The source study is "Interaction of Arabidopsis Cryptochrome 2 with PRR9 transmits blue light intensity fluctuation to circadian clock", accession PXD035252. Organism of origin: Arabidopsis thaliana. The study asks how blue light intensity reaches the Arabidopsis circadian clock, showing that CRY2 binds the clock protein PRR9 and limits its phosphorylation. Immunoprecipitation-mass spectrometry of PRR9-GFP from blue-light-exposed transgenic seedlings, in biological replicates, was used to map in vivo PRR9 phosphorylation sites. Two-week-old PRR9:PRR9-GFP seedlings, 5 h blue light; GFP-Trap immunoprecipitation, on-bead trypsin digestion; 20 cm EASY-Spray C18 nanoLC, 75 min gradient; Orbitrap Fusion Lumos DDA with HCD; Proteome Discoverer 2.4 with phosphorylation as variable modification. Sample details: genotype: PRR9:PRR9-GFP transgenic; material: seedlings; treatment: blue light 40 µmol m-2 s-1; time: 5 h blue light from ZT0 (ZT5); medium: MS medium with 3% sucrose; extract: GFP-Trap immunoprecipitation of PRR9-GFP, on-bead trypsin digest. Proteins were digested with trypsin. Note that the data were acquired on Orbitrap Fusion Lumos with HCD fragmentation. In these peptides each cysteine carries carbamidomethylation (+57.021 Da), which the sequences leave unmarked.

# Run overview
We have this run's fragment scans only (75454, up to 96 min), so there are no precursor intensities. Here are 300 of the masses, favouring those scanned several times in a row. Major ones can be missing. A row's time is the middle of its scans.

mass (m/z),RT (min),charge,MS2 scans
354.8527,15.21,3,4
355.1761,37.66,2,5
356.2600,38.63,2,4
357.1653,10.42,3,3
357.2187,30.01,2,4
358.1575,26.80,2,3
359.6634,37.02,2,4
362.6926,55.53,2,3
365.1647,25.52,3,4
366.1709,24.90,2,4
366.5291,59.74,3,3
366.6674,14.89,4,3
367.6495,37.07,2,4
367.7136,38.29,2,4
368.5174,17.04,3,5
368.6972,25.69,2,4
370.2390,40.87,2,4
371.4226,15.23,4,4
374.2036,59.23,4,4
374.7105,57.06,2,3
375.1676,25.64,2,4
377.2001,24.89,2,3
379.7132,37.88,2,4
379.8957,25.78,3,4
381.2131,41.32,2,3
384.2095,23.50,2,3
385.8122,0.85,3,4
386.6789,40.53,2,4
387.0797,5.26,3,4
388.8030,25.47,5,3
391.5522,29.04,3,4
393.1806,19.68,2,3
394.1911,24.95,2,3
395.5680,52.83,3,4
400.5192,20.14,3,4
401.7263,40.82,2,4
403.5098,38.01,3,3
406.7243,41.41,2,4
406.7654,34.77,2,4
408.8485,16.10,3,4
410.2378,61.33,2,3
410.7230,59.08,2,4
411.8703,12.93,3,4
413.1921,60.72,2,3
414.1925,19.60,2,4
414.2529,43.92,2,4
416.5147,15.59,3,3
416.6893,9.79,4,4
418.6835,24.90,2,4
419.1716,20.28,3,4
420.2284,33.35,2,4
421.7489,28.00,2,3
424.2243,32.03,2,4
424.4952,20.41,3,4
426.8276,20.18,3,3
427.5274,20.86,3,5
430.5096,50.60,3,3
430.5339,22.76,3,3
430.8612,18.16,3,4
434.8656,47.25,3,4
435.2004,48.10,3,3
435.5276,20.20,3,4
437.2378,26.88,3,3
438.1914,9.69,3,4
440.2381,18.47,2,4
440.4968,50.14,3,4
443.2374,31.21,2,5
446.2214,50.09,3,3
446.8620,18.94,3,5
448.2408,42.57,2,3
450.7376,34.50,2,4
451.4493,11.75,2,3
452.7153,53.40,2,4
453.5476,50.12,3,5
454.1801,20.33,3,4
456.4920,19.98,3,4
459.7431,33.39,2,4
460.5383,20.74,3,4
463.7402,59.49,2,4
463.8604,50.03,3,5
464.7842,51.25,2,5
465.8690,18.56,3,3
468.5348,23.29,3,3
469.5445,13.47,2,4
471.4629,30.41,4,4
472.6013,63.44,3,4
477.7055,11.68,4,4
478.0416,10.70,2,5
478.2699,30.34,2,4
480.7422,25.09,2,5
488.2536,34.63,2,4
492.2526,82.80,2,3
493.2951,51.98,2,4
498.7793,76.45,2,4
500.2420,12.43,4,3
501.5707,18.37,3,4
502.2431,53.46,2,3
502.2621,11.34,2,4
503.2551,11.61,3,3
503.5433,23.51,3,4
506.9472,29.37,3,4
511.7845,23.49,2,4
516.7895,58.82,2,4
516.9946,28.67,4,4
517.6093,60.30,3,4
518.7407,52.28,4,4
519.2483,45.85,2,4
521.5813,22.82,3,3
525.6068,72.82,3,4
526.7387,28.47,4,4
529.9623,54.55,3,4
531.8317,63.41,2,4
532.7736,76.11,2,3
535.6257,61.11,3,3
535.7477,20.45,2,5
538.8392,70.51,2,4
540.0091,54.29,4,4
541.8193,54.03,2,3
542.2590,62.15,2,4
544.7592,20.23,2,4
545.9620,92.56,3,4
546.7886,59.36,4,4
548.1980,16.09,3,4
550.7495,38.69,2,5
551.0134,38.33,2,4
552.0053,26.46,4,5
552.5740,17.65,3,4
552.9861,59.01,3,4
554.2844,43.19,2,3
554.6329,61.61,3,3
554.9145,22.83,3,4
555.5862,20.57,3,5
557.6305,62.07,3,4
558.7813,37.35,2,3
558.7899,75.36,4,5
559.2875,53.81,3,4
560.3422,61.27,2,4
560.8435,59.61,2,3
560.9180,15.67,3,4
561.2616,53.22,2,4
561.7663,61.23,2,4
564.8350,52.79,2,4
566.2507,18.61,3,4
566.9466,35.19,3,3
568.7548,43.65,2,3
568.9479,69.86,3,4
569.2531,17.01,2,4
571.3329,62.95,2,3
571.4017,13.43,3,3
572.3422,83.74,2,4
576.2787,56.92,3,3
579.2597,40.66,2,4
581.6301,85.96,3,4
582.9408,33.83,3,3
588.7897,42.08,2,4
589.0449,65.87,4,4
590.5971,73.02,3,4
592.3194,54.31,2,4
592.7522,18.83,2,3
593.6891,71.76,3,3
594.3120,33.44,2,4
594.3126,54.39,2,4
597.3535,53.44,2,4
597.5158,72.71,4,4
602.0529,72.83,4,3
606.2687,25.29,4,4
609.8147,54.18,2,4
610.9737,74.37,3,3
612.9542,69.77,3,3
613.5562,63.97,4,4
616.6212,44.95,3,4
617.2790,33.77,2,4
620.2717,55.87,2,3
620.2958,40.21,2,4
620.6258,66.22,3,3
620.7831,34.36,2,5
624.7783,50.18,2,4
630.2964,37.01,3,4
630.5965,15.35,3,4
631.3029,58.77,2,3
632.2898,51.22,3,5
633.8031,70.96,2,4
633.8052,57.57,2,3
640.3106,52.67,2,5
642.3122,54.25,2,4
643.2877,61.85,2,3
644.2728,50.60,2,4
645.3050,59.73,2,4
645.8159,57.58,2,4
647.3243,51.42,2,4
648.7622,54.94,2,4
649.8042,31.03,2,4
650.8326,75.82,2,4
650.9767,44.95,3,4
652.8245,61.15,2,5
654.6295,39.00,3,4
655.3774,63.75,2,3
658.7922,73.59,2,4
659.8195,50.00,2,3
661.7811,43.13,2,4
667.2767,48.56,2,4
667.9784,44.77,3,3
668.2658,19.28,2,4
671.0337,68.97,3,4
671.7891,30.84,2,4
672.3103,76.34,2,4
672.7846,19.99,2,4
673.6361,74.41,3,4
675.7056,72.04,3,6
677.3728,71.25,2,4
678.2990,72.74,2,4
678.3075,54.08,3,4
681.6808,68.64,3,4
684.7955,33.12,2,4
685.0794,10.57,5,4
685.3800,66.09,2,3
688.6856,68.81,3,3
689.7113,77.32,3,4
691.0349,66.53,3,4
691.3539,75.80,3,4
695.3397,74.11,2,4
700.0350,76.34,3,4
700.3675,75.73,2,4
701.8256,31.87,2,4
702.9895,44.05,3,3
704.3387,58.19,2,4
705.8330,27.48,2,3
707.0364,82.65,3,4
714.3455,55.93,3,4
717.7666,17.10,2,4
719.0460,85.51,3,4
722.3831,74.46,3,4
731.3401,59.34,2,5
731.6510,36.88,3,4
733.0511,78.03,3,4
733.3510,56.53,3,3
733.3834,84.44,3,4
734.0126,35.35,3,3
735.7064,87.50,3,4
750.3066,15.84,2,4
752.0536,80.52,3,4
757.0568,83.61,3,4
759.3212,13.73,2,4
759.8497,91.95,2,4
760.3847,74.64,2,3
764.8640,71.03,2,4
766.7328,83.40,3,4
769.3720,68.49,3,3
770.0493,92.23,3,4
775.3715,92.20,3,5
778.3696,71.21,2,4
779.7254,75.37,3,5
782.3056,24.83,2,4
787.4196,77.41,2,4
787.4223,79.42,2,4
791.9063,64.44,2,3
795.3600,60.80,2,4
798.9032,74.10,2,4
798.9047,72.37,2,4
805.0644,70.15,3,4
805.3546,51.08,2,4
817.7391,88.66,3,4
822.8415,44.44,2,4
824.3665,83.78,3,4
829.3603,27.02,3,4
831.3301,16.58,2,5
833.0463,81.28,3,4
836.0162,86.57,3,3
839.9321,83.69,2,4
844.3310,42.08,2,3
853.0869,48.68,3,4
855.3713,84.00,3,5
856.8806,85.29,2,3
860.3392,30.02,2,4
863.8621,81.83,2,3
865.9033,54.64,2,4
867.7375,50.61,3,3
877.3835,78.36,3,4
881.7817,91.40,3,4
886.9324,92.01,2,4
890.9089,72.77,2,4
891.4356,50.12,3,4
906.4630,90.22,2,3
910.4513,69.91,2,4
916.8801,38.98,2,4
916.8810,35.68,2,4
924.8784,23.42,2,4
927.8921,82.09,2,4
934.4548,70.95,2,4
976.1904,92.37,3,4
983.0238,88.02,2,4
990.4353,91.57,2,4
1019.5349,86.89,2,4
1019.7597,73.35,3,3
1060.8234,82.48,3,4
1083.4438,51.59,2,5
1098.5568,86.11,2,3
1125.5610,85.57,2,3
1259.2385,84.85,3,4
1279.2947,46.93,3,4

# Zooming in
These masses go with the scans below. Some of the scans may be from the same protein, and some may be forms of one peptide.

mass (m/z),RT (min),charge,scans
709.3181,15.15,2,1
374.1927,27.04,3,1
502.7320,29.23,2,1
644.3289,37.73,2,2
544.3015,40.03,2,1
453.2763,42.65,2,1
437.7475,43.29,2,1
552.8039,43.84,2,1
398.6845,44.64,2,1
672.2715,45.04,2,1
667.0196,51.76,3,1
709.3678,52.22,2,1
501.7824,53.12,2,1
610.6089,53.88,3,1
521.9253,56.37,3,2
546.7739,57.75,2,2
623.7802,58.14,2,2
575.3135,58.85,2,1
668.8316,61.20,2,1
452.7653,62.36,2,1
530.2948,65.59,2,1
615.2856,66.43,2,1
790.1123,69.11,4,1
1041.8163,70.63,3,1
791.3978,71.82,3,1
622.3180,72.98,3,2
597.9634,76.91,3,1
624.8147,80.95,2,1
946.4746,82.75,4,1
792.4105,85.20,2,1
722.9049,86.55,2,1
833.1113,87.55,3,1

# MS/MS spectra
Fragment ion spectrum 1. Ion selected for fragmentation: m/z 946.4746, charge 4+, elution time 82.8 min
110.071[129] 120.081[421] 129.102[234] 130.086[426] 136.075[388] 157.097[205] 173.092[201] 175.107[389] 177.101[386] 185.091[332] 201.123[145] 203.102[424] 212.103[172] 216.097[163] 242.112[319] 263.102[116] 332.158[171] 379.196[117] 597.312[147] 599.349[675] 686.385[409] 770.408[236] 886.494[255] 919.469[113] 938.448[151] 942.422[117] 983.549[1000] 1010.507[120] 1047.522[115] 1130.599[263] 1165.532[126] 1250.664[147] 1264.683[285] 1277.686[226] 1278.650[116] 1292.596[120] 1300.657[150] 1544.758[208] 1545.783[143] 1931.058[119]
Marked peaks: 110.071 is immonium H; 120.081 is immonium F; 129.102 is y1-H2O; 130.086 is y1-NH3; 136.075 is immonium Y; 175.107 is a2; 185.091 is b2-H2O; 201.123 is internal SL; 203.102 is b2; 212.103 is internal PN; 242.112 is b3-H2O; 263.102 is internal FD; 332.158 is internal PAY; 597.312 is internal PHFSK; 599.349 is y5; 686.385 is y6; 886.494 is y8; 983.549 is y9; 1277.686 is y11
Best match: TTGFDSSSPAYAAPHFSKPAKEDIFFPSLSPNLQK (0.60); something unlisted (0.40)
From: F12K11.19 (Q9SHJ1), if the peptide is right

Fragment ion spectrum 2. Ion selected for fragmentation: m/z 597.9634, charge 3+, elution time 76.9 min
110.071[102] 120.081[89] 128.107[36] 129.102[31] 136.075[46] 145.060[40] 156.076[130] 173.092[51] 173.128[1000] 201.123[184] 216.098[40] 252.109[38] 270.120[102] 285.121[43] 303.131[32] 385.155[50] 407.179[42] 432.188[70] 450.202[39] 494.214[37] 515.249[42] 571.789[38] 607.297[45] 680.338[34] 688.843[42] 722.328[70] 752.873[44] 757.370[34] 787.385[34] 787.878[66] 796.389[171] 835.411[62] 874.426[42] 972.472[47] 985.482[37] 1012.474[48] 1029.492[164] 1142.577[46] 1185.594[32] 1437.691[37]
Marked peaks: 110.071 is immonium H; 120.081 is immonium F; 145.060 is internal SG; 156.076 is y1; 173.128 is a2; 201.123 is b2; 216.098 is internal SGA; 252.109 is y2-H2O; 270.120 is y2; 303.131 is internal SGAS; 407.179 is y3; 494.214 is y4; 515.249 is y9(2+); 571.789 is y10(2+); 607.297 is y5; 688.843 is y12(2+); 722.328 is y6; 752.873 is y14(2+); 787.385 is y15-H2O(2+); 787.878 is y15-NH3(2+); 796.389 is y15(2+); 835.411 is y7; 972.472 is y8; 1012.474 is y9-NH3; 1029.492 is y9; 1142.577 is y10; 1185.594 is b12
Best match: SISGASFIGHLDLSHNH (0.99)
From: Leucine-rich repeat-containing N-terminal plant-type domain-containing protein (AN1_LOCUS13511, A0A654F948)

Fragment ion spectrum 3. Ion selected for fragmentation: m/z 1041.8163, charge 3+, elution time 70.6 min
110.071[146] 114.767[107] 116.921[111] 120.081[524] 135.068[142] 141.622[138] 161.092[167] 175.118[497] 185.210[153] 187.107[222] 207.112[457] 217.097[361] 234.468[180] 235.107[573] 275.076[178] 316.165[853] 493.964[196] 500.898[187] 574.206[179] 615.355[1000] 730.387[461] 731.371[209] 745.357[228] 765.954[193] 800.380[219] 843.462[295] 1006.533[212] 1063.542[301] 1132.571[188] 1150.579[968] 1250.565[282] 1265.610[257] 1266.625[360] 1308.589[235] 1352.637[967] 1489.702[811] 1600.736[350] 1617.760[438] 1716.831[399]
Marked peaks: 110.071 is immonium H; 120.081 is immonium F; 175.118 is y1; 187.107 is internal SV; 207.112 is a2; 217.097 is b2-H2O; 235.107 is b2; 316.165 is b3-H2O; 615.355 is y5; 730.387 is y6; 745.357 is y13(2+); 800.380 is y14-H2O(2+); 843.462 is y7; 1006.533 is y8; 1063.542 is y9; 1132.571 is y10-H2O; 1150.579 is y10; 1250.565 is y22-NH3(2+); 1265.610 is y11; 1352.637 is y12; 1489.702 is y13; 1600.736 is y14-NH3; 1617.760 is y14; 1716.831 is y15
Best match: FSVASNGNCNQNLVQHSDSGYIDNNLVR as its M+1 isotope (0.75); FSVASN[+0.9840]GNCNQNLVQHSDSGYIDNNLVR (0.10); something unlisted (0.15)
Deamidation and a 13C precursor both add about 1 Da.
From: Spc97 / Spc98 family of spindle pole body (SBP) component (At3g43610, A0A1I9LLJ3)

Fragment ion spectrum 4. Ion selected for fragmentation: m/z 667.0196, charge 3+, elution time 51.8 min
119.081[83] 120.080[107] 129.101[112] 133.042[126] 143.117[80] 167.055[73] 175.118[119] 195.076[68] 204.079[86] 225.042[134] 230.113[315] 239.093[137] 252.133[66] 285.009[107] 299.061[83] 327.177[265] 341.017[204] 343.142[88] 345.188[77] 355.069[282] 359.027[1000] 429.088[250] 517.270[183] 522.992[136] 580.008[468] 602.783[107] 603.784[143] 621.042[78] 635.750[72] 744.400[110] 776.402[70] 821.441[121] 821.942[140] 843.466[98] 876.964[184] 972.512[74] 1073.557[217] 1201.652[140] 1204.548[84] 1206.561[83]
Marked peaks: 175.118 is y1; 230.113 is b2; 517.270 is y5; 744.400 is y7; 821.441 is y15(2+); 821.942 is y15(2+)+i; 843.466 is y8; 876.964 is y16-NH3(2+); 972.512 is y9; 1073.557 is y10; 1201.652 is y11
Best match: TQQPTEIKTEVNLGTSPR (0.99)
From: Transcriptional corepressor LEUNIG_HOMOLOG (LUH, O48847)

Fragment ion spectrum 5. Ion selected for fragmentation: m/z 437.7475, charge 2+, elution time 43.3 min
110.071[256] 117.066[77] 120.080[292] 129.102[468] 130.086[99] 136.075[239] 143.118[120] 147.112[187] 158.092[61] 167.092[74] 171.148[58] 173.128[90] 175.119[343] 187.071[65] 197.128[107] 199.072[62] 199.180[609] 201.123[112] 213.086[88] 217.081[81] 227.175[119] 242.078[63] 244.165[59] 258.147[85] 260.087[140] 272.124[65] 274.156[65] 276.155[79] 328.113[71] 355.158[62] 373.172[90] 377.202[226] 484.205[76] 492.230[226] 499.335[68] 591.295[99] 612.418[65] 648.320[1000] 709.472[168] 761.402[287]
Marked peaks: 129.102 is y1-H2O; 130.086 is y1-NH3; 147.112 is y1; 199.072 is internal DT-H2O; 199.180 is a2; 217.081 is internal DT; 227.175 is b2; 258.147 is y2-H2O; 272.124 is internal GVD; 276.155 is y2; 373.172 is internal GVDT; 377.202 is y3; 492.230 is y4; 591.295 is y5; 648.320 is y6; 761.402 is y7
Best match: LLGVDTEK (0.99)
From: KIN17-like protein (KIN17, Q9ZVU5)

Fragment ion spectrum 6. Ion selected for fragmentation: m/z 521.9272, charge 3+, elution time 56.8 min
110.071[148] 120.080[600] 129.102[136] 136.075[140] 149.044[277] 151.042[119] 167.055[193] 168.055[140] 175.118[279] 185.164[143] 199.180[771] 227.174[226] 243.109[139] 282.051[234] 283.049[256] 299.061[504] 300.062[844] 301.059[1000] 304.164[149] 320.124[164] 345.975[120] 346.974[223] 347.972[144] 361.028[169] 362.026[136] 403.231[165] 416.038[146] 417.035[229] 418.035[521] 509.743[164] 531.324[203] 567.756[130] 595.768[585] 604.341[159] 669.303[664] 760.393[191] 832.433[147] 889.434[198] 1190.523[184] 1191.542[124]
Marked peaks: 120.080 is immonium F; 175.118 is y1; 199.180 is a2; 227.174 is b2; 304.164 is y2; 320.124 is internal FGD; 403.231 is y3; 509.743 is y8(2+); 531.324 is y4; 595.768 is y10(2+); 669.303 is y11(2+); 760.393 is y6; 889.434 is y7; 1190.523 is y10
Best match: LLFGDEENDKVER (0.99)
From: KIN17-like protein (KIN17, Q9ZVU5)

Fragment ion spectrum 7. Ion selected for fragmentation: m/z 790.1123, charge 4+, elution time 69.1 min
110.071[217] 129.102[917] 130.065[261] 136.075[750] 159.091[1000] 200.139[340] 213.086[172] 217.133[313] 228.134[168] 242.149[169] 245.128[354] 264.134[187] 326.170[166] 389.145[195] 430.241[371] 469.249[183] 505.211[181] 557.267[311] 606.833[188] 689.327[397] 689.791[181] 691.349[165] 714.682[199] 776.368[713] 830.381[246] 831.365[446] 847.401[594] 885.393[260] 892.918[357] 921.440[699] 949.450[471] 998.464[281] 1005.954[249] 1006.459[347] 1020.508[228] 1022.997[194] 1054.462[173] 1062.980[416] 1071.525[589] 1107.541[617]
Marked peaks: 110.071 is immonium H; 129.102 is y1-H2O; 136.075 is immonium Y; 159.091 is immonium W; 200.139 is a2; 228.134 is b2; 469.249 is y4; 689.327 is y6; 776.368 is y7; 830.381 is y8-NH3; 847.401 is y8; 885.393 is b7; 998.464 is b8; 1005.954 is b19(2+); 1006.459 is b19(2+)+i; 1054.462 is b20-NH3(2+); 1062.980 is b20(2+)
Best match: NLYNHENIFLSDHGGGAGNNWASGYHQGK (0.90)
From: Tubulin gamma-2 chain (TUBG2, P38558)
Probable co-eluting peptide: ETLQSVTENFPASR, 2+, precursor 789.89. Ions: 430.241 is y4; 691.349 is y6; 921.440 is y8; 1020.508 is y9; 1107.541 is y10

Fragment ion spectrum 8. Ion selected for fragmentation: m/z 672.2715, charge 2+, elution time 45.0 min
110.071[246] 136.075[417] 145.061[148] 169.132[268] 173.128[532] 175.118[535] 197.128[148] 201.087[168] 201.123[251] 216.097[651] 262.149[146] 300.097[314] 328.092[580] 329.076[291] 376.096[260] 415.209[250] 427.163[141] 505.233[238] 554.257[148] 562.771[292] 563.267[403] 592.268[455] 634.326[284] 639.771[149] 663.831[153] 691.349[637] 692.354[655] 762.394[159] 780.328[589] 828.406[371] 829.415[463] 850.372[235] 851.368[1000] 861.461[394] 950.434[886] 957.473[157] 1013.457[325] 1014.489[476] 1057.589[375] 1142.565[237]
Marked peaks: no assignments
Best match: no reliable match

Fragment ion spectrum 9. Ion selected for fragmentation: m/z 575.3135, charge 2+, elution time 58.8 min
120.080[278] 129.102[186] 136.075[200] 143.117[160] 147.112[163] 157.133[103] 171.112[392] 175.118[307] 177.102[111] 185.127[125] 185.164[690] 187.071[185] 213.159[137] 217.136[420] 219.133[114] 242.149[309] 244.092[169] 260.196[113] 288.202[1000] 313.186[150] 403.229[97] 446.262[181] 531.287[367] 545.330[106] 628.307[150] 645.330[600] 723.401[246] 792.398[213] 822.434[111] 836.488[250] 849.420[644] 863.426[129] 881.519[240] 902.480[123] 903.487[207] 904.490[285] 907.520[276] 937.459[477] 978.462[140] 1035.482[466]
Marked peaks: 129.102 is y1-H2O; 136.075 is immonium Y; 147.112 is y1; 185.164 is a2; 213.159 is b2; 260.196 is y2; 446.262 is y4; 545.330 is y5; 822.434 is y7; 937.459 is y8
Best match: VIDNYVGEIK (0.99)
From: KIN17-like protein (KIN17, Q9ZVU5)
Probable co-eluting peptide: LGEGFNGADLR, 2+, precursor 574.79. Ions: 171.112 is b2; 175.118 is y1; 288.202 is y2; 403.229 is y3; 531.287 is y5; 645.330 is y6; 792.398 is y7; 849.420 is y8; 978.462 is y9; 1035.482 is y10

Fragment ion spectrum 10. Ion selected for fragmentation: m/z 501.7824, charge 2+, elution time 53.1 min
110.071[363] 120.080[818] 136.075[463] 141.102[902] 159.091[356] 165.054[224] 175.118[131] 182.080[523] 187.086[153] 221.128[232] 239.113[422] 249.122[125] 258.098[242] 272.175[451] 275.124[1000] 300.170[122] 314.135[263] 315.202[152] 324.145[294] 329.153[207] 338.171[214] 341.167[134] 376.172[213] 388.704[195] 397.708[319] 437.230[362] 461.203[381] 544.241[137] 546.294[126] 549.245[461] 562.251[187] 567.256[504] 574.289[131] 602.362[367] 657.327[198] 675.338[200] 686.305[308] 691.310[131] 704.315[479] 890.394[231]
Marked peaks: 175.118 is y1; 602.362 is y5
Best match: ESAISQIVR (0.90)
From: Protein DUF642 L-GALACTONO-1,4-LACTONE-RESPONSIVE GENE 1 (DGR1, Q9SSB7)

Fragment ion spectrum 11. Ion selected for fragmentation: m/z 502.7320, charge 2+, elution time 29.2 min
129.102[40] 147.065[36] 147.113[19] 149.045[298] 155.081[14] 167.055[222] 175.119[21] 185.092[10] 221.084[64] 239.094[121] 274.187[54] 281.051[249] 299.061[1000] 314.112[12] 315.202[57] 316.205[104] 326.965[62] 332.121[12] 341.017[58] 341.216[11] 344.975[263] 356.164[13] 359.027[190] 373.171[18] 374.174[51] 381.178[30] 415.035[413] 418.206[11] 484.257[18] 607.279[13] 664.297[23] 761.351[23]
Marked peaks: 175.119 is y1; 381.178 is y9(2+); 607.279 is y7; 664.297 is y8; 761.351 is y9
Best match: GWPGSGSGSGR (0.90)
From: AT-hook motif nuclear-localized protein 12 (AHL12, Q8LPN5)

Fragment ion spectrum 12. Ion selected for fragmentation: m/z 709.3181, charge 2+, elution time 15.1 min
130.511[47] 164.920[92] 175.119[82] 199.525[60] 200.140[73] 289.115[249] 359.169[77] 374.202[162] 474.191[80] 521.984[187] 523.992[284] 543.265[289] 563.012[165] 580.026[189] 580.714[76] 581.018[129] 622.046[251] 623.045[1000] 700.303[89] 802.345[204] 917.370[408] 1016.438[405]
Marked peaks: 175.119 is y1; 289.115 is b3; 543.265 is y5; 802.345 is y8; 917.370 is y9; 1016.438 is y10
Best match: SSNIVDGSDHGSSR (0.90)
From: Spc97 / Spc98 family of spindle pole body (SBP) component (At3g43610, A0A1I9LLJ3)

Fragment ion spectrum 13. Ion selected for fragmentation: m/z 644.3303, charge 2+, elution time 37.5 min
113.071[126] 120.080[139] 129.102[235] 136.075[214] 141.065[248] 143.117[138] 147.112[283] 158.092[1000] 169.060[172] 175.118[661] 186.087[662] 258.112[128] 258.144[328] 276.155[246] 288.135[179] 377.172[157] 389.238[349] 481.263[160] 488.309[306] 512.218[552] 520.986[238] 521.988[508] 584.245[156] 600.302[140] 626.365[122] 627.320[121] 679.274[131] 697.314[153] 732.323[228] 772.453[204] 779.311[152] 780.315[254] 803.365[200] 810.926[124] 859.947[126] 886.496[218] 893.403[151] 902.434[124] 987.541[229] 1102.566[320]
Marked peaks: 129.102 is y1-H2O; 147.112 is y1; 158.092 is a2; 169.060 is b2-NH3; 186.087 is b2; 258.144 is y2-H2O; 276.155 is y2; 389.238 is y3; 488.309 is y4; 772.453 is y7; 886.496 is y8; 987.541 is y9; 1102.566 is y10
Best match: NADTNGNIVIEK (0.99)
From: Chaperonin 60 subunit beta 4, chloroplastic (CPN60B4, Q9C667)

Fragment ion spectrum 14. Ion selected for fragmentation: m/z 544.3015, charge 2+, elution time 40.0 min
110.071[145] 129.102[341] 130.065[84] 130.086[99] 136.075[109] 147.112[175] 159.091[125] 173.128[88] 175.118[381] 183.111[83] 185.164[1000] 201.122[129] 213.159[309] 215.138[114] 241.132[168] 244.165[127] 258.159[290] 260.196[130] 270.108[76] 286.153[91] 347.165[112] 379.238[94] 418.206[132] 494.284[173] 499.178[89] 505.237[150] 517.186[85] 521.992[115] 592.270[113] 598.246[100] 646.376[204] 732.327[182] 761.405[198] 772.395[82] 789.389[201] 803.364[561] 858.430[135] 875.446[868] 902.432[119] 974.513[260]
Marked peaks: 129.102 is y1-H2O; 130.086 is y1-NH3; 147.112 is y1; 173.128 is internal TV-CO; 183.111 is internal TV-H2O; 185.164 is a2; 201.122 is internal TV; 213.159 is b2; 260.196 is y2; 646.376 is y6; 761.405 is y7; 875.446 is y8; 974.513 is y9
Best match: IVNDGETVLK (0.99)
From: Chaperonin 60 subunit beta 4, chloroplastic (CPN60B4, Q9C667)

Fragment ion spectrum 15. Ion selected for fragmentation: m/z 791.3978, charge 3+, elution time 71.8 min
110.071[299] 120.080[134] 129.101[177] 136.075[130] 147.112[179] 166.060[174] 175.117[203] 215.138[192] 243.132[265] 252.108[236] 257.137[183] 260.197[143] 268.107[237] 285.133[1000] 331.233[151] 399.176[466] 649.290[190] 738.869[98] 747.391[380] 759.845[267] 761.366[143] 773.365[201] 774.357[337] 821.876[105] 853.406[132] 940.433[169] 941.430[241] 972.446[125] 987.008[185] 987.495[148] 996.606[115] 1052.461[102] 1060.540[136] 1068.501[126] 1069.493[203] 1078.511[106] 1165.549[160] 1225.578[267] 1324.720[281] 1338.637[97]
Marked peaks: 110.071 is immonium H; 120.080 is immonium F; 129.101 is y1-H2O; 147.112 is y1; 257.137 is a2; 260.197 is y2; 285.133 is b2; 331.233 is y3; 399.176 is b3; 649.290 is internal PGVEEH; 821.876 is b15(2+); 987.008 is y19(2+); 996.606 is y10; 1324.720 is y13
Best match: FHNPGVEEHPACGPLIDAVAIK as its M+1 isotope (0.90)
From: Protein DUF642 L-GALACTONO-1,4-LACTONE-RESPONSIVE GENE 1 (DGR1, Q9SSB7)

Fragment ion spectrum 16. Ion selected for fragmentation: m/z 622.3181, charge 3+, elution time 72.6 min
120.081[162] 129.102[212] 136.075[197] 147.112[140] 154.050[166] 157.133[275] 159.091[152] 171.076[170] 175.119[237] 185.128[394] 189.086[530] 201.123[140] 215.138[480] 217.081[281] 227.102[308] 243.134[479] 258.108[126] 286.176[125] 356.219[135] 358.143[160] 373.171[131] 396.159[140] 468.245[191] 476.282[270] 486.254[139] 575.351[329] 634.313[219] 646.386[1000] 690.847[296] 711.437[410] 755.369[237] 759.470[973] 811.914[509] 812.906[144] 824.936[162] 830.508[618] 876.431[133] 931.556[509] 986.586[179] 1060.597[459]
Marked peaks: 120.081 is immonium F; 129.102 is y1-H2O; 147.112 is y1; 159.091 is immonium W; 189.086 is a2; 217.081 is b2; 356.219 is y7(2+); 711.437 is y7; 824.936 is y15(2+)
Best match: SESTSFSWNKPGISPLK (0.60); something unlisted (0.40)
From: Spc97 / Spc98 family of spindle pole body (SBP) component (At3g43610, A0A1I9LLJ3), if the peptide is right
Probable co-eluting peptide: LAETAIAVTLSR, 2+, precursor 622.86. Ions: 175.119 is y1; 185.128 is b2; 476.282 is y4; 486.254 is b5; 575.351 is y5; 646.386 is y6; 759.470 is y7; 830.508 is y8; 931.556 is y9; 1060.597 is y10

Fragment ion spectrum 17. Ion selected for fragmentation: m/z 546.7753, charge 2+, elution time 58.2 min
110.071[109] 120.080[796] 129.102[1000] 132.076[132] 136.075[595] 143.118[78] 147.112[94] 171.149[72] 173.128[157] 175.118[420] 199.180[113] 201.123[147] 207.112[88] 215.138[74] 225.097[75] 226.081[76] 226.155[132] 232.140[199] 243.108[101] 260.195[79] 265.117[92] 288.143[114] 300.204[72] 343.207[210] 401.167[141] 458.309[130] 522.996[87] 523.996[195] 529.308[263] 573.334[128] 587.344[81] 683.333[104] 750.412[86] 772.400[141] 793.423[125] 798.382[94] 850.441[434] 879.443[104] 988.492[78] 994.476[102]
Marked peaks: 136.075 is immonium Y; 175.118 is y1; 225.097 is b2-H2O; 226.081 is b2-NH3; 232.140 is y2; 243.108 is b2; 458.309 is y4; 573.334 is y5; 793.423 is y7; 850.441 is y8
Best match: NQGGYDLLGR (0.99)
From: Pyrophosphate--fructose 6-phosphate 1-phosphotransferase subunit alpha 1 (PFP-ALPHA1, Q9SYP2)

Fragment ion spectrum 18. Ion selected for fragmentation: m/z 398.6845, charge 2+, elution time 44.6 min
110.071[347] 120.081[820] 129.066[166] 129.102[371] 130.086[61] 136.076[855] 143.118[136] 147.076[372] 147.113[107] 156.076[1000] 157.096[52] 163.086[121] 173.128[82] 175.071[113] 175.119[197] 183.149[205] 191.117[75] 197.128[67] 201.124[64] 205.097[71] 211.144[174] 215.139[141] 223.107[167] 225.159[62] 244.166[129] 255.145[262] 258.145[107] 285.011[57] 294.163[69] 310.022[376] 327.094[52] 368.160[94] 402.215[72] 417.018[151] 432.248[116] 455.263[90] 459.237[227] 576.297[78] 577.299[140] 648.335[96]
Marked peaks: 110.071 is immonium H; 120.081 is immonium F; 136.076 is immonium Y; 147.076 is a2; 156.076 is y1; 175.071 is b2; 205.097 is internal GF; 255.145 is y2; 368.160 is internal YGF; 402.215 is y3; 459.237 is y4
Best match: SSYGFVH (0.98)
From: Oligouridylate-binding protein 1B (UBP1B, Q9LQI9) (or a close relative)

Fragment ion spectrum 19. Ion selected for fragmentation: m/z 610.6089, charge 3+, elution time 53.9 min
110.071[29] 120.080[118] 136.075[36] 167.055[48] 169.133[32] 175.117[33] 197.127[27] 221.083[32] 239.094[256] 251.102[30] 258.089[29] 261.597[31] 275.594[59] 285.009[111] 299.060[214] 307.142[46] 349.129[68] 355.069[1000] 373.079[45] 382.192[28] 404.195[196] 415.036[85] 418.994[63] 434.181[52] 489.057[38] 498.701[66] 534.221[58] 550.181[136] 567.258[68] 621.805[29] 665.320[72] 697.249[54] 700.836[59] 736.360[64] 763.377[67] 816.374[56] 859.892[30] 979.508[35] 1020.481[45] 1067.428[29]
Marked peaks: 110.071 is immonium H; 120.080 is immonium F; 136.075 is immonium Y; 275.594 is b4(2+); 307.142 is y2; 349.129 is b5(2+); 382.192 is y6(2+); 404.195 is y3; 434.181 is b7(2+); 498.701 is b8(2+); 534.221 is b9(2+); 550.181 is b4; 567.258 is y4; 697.249 is b5; 700.836 is y12-NH3(2+); 763.377 is y6; 1020.481 is y9; 1067.428 is b9
Best match: HCDHFLGEAPVYPCK (0.99)
From: Defensin-like protein 204 (At3g05727, Q56XB0)

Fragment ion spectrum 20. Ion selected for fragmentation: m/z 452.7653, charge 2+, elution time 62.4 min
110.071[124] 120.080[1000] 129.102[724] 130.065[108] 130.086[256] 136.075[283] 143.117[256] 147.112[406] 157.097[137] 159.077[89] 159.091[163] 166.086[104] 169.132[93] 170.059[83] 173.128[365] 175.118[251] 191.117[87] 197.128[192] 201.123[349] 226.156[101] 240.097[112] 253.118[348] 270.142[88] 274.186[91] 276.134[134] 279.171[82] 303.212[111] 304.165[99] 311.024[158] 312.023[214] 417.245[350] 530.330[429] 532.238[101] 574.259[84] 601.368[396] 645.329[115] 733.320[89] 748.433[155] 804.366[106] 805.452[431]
Marked peaks: 120.080 is immonium F; 129.102 is a2; 130.086 is y1-NH3; 147.112 is y1; 157.097 is b2; 276.134 is internal GFA; 304.165 is b3; 417.245 is y5; 530.330 is y6; 601.368 is y7; 748.433 is y8; 805.452 is y9
Best match: VGFALGGGVK (0.99)
From: KIN17-like protein (KIN17, Q9ZVU5)

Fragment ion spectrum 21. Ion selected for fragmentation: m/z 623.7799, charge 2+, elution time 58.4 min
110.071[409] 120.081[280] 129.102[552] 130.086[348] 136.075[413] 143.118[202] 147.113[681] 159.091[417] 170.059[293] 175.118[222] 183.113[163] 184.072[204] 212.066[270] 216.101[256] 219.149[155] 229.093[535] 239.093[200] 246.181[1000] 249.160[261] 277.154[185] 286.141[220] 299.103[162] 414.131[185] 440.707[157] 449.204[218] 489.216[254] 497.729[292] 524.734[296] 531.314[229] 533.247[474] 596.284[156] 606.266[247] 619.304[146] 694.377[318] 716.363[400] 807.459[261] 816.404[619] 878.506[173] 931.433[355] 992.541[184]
Marked peaks: 129.102 is y1-H2O; 130.086 is y1-NH3; 147.113 is y1; 159.091 is immonium W; 229.093 is internal NGG; 606.266 is y6; 816.404 is y8; 931.433 is y9
Best match: WEDPICANGGK (0.90)
From: Eukaryotic translation initiation factor 4E-1 (EIF4E1, O23252) (or a close relative)

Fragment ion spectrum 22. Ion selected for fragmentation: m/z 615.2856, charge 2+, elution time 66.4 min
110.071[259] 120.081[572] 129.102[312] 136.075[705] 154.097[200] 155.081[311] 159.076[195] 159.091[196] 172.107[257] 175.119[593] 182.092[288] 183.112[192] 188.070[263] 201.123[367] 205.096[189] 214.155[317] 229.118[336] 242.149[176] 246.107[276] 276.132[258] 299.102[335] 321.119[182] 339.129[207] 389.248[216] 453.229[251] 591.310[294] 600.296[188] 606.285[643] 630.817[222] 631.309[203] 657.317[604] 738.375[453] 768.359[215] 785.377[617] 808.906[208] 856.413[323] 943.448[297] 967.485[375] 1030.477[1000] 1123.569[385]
Marked peaks: 120.081 is immonium F; 159.076 is internal AS; 172.107 is a2; 175.119 is y1; 182.092 is b2-H2O; 205.096 is internal GF; 246.107 is internal ASS; 453.229 is y3; 600.296 is y4; 606.285 is p-H2O(2+); 657.317 is y5; 785.377 is y6; 856.413 is y7; 943.448 is y8; 1030.477 is y9
Best match: QASSAQGFFMR (0.90)
From: F12K11.19 (Q9SHJ1)
Probable co-eluting peptide: LDPSATHGVTQFSDLTR, 3+, precursor 615.64. Ions: 229.118 is b2; 389.248 is y3; 591.310 is y5; 738.375 is y6; 967.485 is y8; 1123.569 is y10

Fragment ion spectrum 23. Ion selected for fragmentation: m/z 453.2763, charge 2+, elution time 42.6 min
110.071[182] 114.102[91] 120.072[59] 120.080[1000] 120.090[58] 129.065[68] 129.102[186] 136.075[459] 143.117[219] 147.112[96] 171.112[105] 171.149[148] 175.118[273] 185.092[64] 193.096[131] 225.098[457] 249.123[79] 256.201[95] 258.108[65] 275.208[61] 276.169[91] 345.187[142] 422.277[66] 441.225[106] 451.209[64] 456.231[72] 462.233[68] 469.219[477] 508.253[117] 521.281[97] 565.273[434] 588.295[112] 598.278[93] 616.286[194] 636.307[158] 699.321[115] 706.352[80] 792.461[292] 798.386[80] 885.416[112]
Marked peaks: 120.080 is immonium F; 129.102 is y1-H2O; 143.117 is a2; 147.112 is y1; 171.112 is b2; 258.108 is internal GAE; 275.208 is y2; 422.277 is y3; 792.461 is y7
Best match: IGAEIFKK (0.99)
From: Chaperonin 60 subunit beta 4, chloroplastic (CPN60B4, Q9C667)
Probable co-eluting peptide: VVEFSVDQHGSR, 3+, precursor 453.89. Ions: 175.118 is y1; 456.231 is y4; 699.321 is y6; 798.386 is y7; 885.416 is y8

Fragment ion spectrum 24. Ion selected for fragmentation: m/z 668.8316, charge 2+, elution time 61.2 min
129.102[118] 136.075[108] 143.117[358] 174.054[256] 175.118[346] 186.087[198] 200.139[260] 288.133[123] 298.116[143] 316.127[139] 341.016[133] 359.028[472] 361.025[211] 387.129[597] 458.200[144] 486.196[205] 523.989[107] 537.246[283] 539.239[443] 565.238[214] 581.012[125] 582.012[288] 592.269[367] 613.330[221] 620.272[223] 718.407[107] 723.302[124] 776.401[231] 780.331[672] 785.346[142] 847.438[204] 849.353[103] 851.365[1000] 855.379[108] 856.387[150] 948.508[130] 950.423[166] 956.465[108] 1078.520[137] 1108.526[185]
Marked peaks: no assignments
Best match: unidentified

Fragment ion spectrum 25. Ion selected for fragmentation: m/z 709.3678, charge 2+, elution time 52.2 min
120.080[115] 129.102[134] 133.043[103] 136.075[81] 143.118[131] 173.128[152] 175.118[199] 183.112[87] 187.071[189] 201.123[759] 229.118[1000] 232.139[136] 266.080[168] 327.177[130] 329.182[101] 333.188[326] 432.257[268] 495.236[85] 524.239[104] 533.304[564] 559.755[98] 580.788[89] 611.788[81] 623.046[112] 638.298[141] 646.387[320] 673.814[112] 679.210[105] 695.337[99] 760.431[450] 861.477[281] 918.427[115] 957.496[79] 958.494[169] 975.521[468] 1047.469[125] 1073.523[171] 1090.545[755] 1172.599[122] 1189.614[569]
Marked peaks: 175.118 is y1; 201.123 is a2; 229.118 is b2; 232.139 is y2; 329.182 is internal TNL; 333.188 is y3; 432.257 is y4; 533.304 is y5; 646.387 is y6; 760.431 is y7; 861.477 is y8; 958.494 is y9-NH3; 975.521 is y9; 1073.523 is y10-NH3; 1090.545 is y10; 1172.599 is y11-NH3; 1189.614 is y11
Best match: VEVDNTNLTVTGR (0.99)
From: F12K11.19 (Q9SHJ1)

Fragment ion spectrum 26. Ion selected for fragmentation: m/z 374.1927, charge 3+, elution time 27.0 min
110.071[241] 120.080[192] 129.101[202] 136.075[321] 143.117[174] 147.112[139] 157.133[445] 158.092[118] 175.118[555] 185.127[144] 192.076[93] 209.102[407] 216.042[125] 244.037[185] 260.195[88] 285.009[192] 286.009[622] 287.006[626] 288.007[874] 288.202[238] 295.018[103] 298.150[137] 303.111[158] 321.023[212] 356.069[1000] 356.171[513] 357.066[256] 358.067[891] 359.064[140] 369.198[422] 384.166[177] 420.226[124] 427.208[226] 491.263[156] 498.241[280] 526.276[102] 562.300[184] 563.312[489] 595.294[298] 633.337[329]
Marked peaks: 110.071 is immonium H; 120.080 is immonium F; 158.092 is y1-NH3; 175.118 is y1; 209.102 is b2; 298.150 is y5(2+); 356.171 is b3; 369.198 is y3; 427.208 is b4; 498.241 is y4; 526.276 is b5; 595.294 is y5
Best match: AHFAVPEGHR (0.99)
From: Protein DUF642 L-GALACTONO-1,4-LACTONE-RESPONSIVE GENE 1 (DGR1, Q9SSB7)

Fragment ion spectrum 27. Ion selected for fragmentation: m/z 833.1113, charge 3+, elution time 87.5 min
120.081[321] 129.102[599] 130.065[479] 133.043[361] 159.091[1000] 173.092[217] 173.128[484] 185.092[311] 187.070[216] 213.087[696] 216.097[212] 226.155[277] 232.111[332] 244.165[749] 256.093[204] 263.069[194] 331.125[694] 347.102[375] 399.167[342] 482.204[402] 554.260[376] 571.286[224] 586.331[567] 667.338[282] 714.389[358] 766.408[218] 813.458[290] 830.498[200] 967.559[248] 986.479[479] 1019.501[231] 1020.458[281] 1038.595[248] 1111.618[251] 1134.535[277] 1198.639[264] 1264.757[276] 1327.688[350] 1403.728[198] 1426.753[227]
Marked peaks: 129.102 is y1-H2O; 216.097 is b2; 331.125 is b3; 554.260 is b6-H2O; 830.498 is y8; 967.559 is y9; 1038.595 is y10; 1198.639 is y24(2+); 1264.757 is y12
Best match: TNDLAGDGSTTSIILAHGLITEGIK (0.90)
From: Chaperonin 60 subunit beta 4, chloroplastic (CPN60B4, Q9C667)

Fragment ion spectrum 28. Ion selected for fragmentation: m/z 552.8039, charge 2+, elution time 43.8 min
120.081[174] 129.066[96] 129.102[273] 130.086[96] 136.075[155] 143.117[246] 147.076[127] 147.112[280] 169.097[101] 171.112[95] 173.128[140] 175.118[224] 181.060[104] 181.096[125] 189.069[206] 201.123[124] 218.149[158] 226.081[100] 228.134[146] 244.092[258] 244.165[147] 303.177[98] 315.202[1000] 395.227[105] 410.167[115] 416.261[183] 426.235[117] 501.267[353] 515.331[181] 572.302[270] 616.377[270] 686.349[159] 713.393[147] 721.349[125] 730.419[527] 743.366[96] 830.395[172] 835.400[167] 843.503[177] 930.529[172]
Marked peaks: 147.076 is a2; 175.118 is y1; 244.092 is b3-H2O; 303.177 is y2; 416.261 is y3; 515.331 is y4; 616.377 is y5; 713.393 is y6-NH3; 730.419 is y6; 843.503 is y7; 930.529 is y8
Best match: SSSLNTVIQR (0.99)
From: F12K11.19 (Q9SHJ1)

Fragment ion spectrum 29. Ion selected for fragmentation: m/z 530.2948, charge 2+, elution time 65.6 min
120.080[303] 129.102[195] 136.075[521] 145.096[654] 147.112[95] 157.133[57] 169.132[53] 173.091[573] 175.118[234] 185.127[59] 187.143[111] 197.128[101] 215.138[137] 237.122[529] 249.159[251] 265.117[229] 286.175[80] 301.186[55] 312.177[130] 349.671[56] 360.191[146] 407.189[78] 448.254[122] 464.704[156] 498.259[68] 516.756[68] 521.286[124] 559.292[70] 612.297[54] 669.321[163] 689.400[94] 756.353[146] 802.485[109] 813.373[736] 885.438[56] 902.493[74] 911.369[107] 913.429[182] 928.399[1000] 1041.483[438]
Marked peaks: 120.080 is immonium F; 129.102 is y1-H2O; 147.112 is y1; 448.254 is y4; 521.286 is p-H2O(2+); 559.292 is y5-NH3; 689.400 is y6; 802.485 is y7
Best match: QEILQGPFK (0.90)
From: F12K11.19 (Q9SHJ1)
Probable co-eluting peptide: TALTYIDGSGNWHR, 3+, precursor 530.93. Ions: 173.091 is b2; 175.118 is y1; 286.175 is b3; 312.177 is y2; 498.259 is y3; 612.297 is y4; 669.321 is y5; 756.353 is y6; 813.373 is y7; 928.399 is y8; 1041.483 is y9

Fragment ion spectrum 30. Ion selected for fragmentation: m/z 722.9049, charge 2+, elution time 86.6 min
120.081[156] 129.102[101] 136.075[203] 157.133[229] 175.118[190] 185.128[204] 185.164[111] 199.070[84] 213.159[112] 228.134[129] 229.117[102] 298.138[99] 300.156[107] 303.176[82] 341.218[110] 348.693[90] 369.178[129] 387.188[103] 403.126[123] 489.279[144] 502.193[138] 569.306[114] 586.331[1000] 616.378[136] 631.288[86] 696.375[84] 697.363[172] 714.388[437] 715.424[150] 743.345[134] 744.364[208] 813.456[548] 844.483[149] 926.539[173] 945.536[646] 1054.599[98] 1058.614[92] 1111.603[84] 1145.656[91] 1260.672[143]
Marked peaks: 157.133 is a2; 175.118 is y1; 185.128 is b2; 300.156 is b3; 369.178 is b4-H2O; 387.188 is b4; 616.378 is y5; 714.388 is p-NH3(2+); 844.483 is y7; 945.536 is y8; 1058.614 is y9; 1145.656 is y10; 1260.672 is y11
Best match: ALDSITEVVQTIR (0.99)
From: Phototropin-2 (PHOT2, P93025)

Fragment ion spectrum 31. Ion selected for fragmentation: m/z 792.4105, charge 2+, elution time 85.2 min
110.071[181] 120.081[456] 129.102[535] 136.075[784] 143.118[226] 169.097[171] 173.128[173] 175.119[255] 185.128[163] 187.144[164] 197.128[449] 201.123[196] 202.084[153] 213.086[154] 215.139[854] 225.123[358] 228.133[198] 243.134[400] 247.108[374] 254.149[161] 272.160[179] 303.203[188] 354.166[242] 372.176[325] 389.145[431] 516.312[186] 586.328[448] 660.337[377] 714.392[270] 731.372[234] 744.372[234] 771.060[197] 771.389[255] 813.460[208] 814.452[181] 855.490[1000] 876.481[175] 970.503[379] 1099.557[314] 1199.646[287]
Marked peaks: 129.102 is y1-H2O; 215.139 is a2; 225.123 is b2-H2O; 243.134 is b2; 303.203 is y3; 354.166 is b3-H2O; 372.176 is b3; 516.312 is y5; 855.490 is y8; 1099.557 is y10
Best match: EIELEDPLENVGVK (0.99)
From: Chaperonin 60 subunit beta 4, chloroplastic (CPN60B4, Q9C667)

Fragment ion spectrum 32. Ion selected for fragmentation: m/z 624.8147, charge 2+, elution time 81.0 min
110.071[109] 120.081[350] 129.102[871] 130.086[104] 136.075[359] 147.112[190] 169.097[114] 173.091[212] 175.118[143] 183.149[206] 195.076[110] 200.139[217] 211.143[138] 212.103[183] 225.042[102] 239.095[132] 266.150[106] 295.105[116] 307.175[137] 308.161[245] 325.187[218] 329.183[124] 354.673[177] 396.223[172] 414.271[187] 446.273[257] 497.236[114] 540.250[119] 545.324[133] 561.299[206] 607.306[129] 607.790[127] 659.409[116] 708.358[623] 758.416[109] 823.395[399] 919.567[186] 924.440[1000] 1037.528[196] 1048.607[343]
Marked peaks: 120.081 is immonium F; 183.149 is internal PL-CO; 195.076 is b2-NH3; 211.143 is internal PL; 212.103 is b2; 307.175 is b3-H2O; 308.161 is b3-NH3; 325.187 is b3; 446.273 is y4; 561.299 is y5; 823.395 is y7; 924.440 is y8; 1037.528 is y9
Best match: NPLTDFDLTRG (0.99)
From: AT-hook motif nuclear-localized protein 12 (AHL12, Q8LPN5)

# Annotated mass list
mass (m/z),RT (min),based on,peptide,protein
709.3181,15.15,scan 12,SSNIVDGSDHGSSR,Spc97 / Spc98 family of spindle pole body (SBP) component (A0A1I9LLJ3)
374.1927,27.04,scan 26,AHFAVPEGHR,DGR1
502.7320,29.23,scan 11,GWPGSGSGSGR,AHL12
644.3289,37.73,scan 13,NADTNGNIVIEK,CPN60B4
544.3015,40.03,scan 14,IVNDGETVLK,CPN60B4
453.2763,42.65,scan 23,IGAEIFKK,CPN60B4
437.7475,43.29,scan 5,LLGVDTEK,KIN17
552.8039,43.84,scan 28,SSSLNTVIQR,F12K11.19 (Q9SHJ1)
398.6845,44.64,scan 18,SSYGFVH,UBP1B (or a close relative)
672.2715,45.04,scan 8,no label,-
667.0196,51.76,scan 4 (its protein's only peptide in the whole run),TQQPTEIKTEVNLGTSPR,LUH (rests on one peptide)
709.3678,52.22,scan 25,VEVDNTNLTVTGR,F12K11.19 (Q9SHJ1)
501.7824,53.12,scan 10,ESAISQIVR,DGR1
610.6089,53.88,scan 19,HCDHFLGEAPVYPCK,At3g05727
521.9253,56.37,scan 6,LLFGDEENDKVER,KIN17
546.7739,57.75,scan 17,NQGGYDLLGR,PFP-ALPHA1
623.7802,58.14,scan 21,WEDPICANGGK,EIF4E1 (or a close relative)
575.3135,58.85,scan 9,VIDNYVGEIK,KIN17
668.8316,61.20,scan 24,no label,-
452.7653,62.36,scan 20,VGFALGGGVK,KIN17
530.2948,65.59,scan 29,QEILQGPFK,F12K11.19 (Q9SHJ1)
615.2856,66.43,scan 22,QASSAQGFFMR,F12K11.19 (Q9SHJ1)
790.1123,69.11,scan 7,NLYNHENIFLSDHGGGAGNNWASGYHQGK,TUBG2
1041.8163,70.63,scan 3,FSVASNGNCNQNLVQHSDSGYIDNNLVR as its M+1 isotope (uncertain),Spc97 / Spc98 family of spindle pole body (SBP) component (A0A1I9LLJ3)
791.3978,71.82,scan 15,FHNPGVEEHPACGPLIDAVAIK as its M+1 isotope,DGR1
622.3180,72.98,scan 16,SESTSFSWNKPGISPLK (uncertain),"Spc97 / Spc98 family of spindle pole body (SBP) component (A0A1I9LLJ3), if the peptide is right"
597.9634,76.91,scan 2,SISGASFIGHLDLSHNH,Leucine-rich repeat-containing N-terminal plant-type domain-containing protein (A0A654F948)
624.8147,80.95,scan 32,NPLTDFDLTRG,AHL12
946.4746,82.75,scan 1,TTGFDSSSPAYAAPHFSKPAKEDIFFPSLSPNLQK (uncertain),"F12K11.19 (Q9SHJ1), if the peptide is right"
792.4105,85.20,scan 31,EIELEDPLENVGVK,CPN60B4
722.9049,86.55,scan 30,ALDSITEVVQTIR,PHOT2
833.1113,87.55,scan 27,TNDLAGDGSTTSIILAHGLITEGIK,CPN60B4

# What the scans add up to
- Scans 3 and 12: 2 peptides of Spc97 / Spc98 family of spindle pole body (SBP) component (At3g43610, A0A1I9LLJ3). These scans cover residues 194-207 and 555-582 of its 1208 residues. Scan 16 may belong here too.
- Scans 5, 6, 9 and 20: 4 peptides of KIN17-like protein (KIN17, Q9ZVU5). These scans cover residues 221-230, 244-256, 326-335 and 375-382 of its 411 residues.
- Scans 10, 15 and 26: 3 peptides of Protein DUF642 L-GALACTONO-1,4-LACTONE-RESPONSIVE GENE 1 (DGR1, Q9SSB7). These scans cover residues 163-184, 246-255 and 264-272 of its 370 residues.
- Scans 11 and 32: 2 peptides of AT-hook motif nuclear-localized protein 12 (AHL12, Q8LPN5). These scans cover residues 334-344 and 351-361 of its 361 residues.
- Scans 13, 14, 23, 27 and 31: 5 peptides of Chaperonin 60 subunit beta 4, chloroplastic (CPN60B4, Q9C667). These scans cover residues 88-111, 120-144, 478-485 and 497-508 of its 611 residues.
- Scans 22, 25, 28 and 29: 4 peptides of F12K11.19 (Q9SHJ1). These scans cover residues 64-73, 125-135, 239-251 and 273-281 of its 300 residues. Scan 1 may belong here too.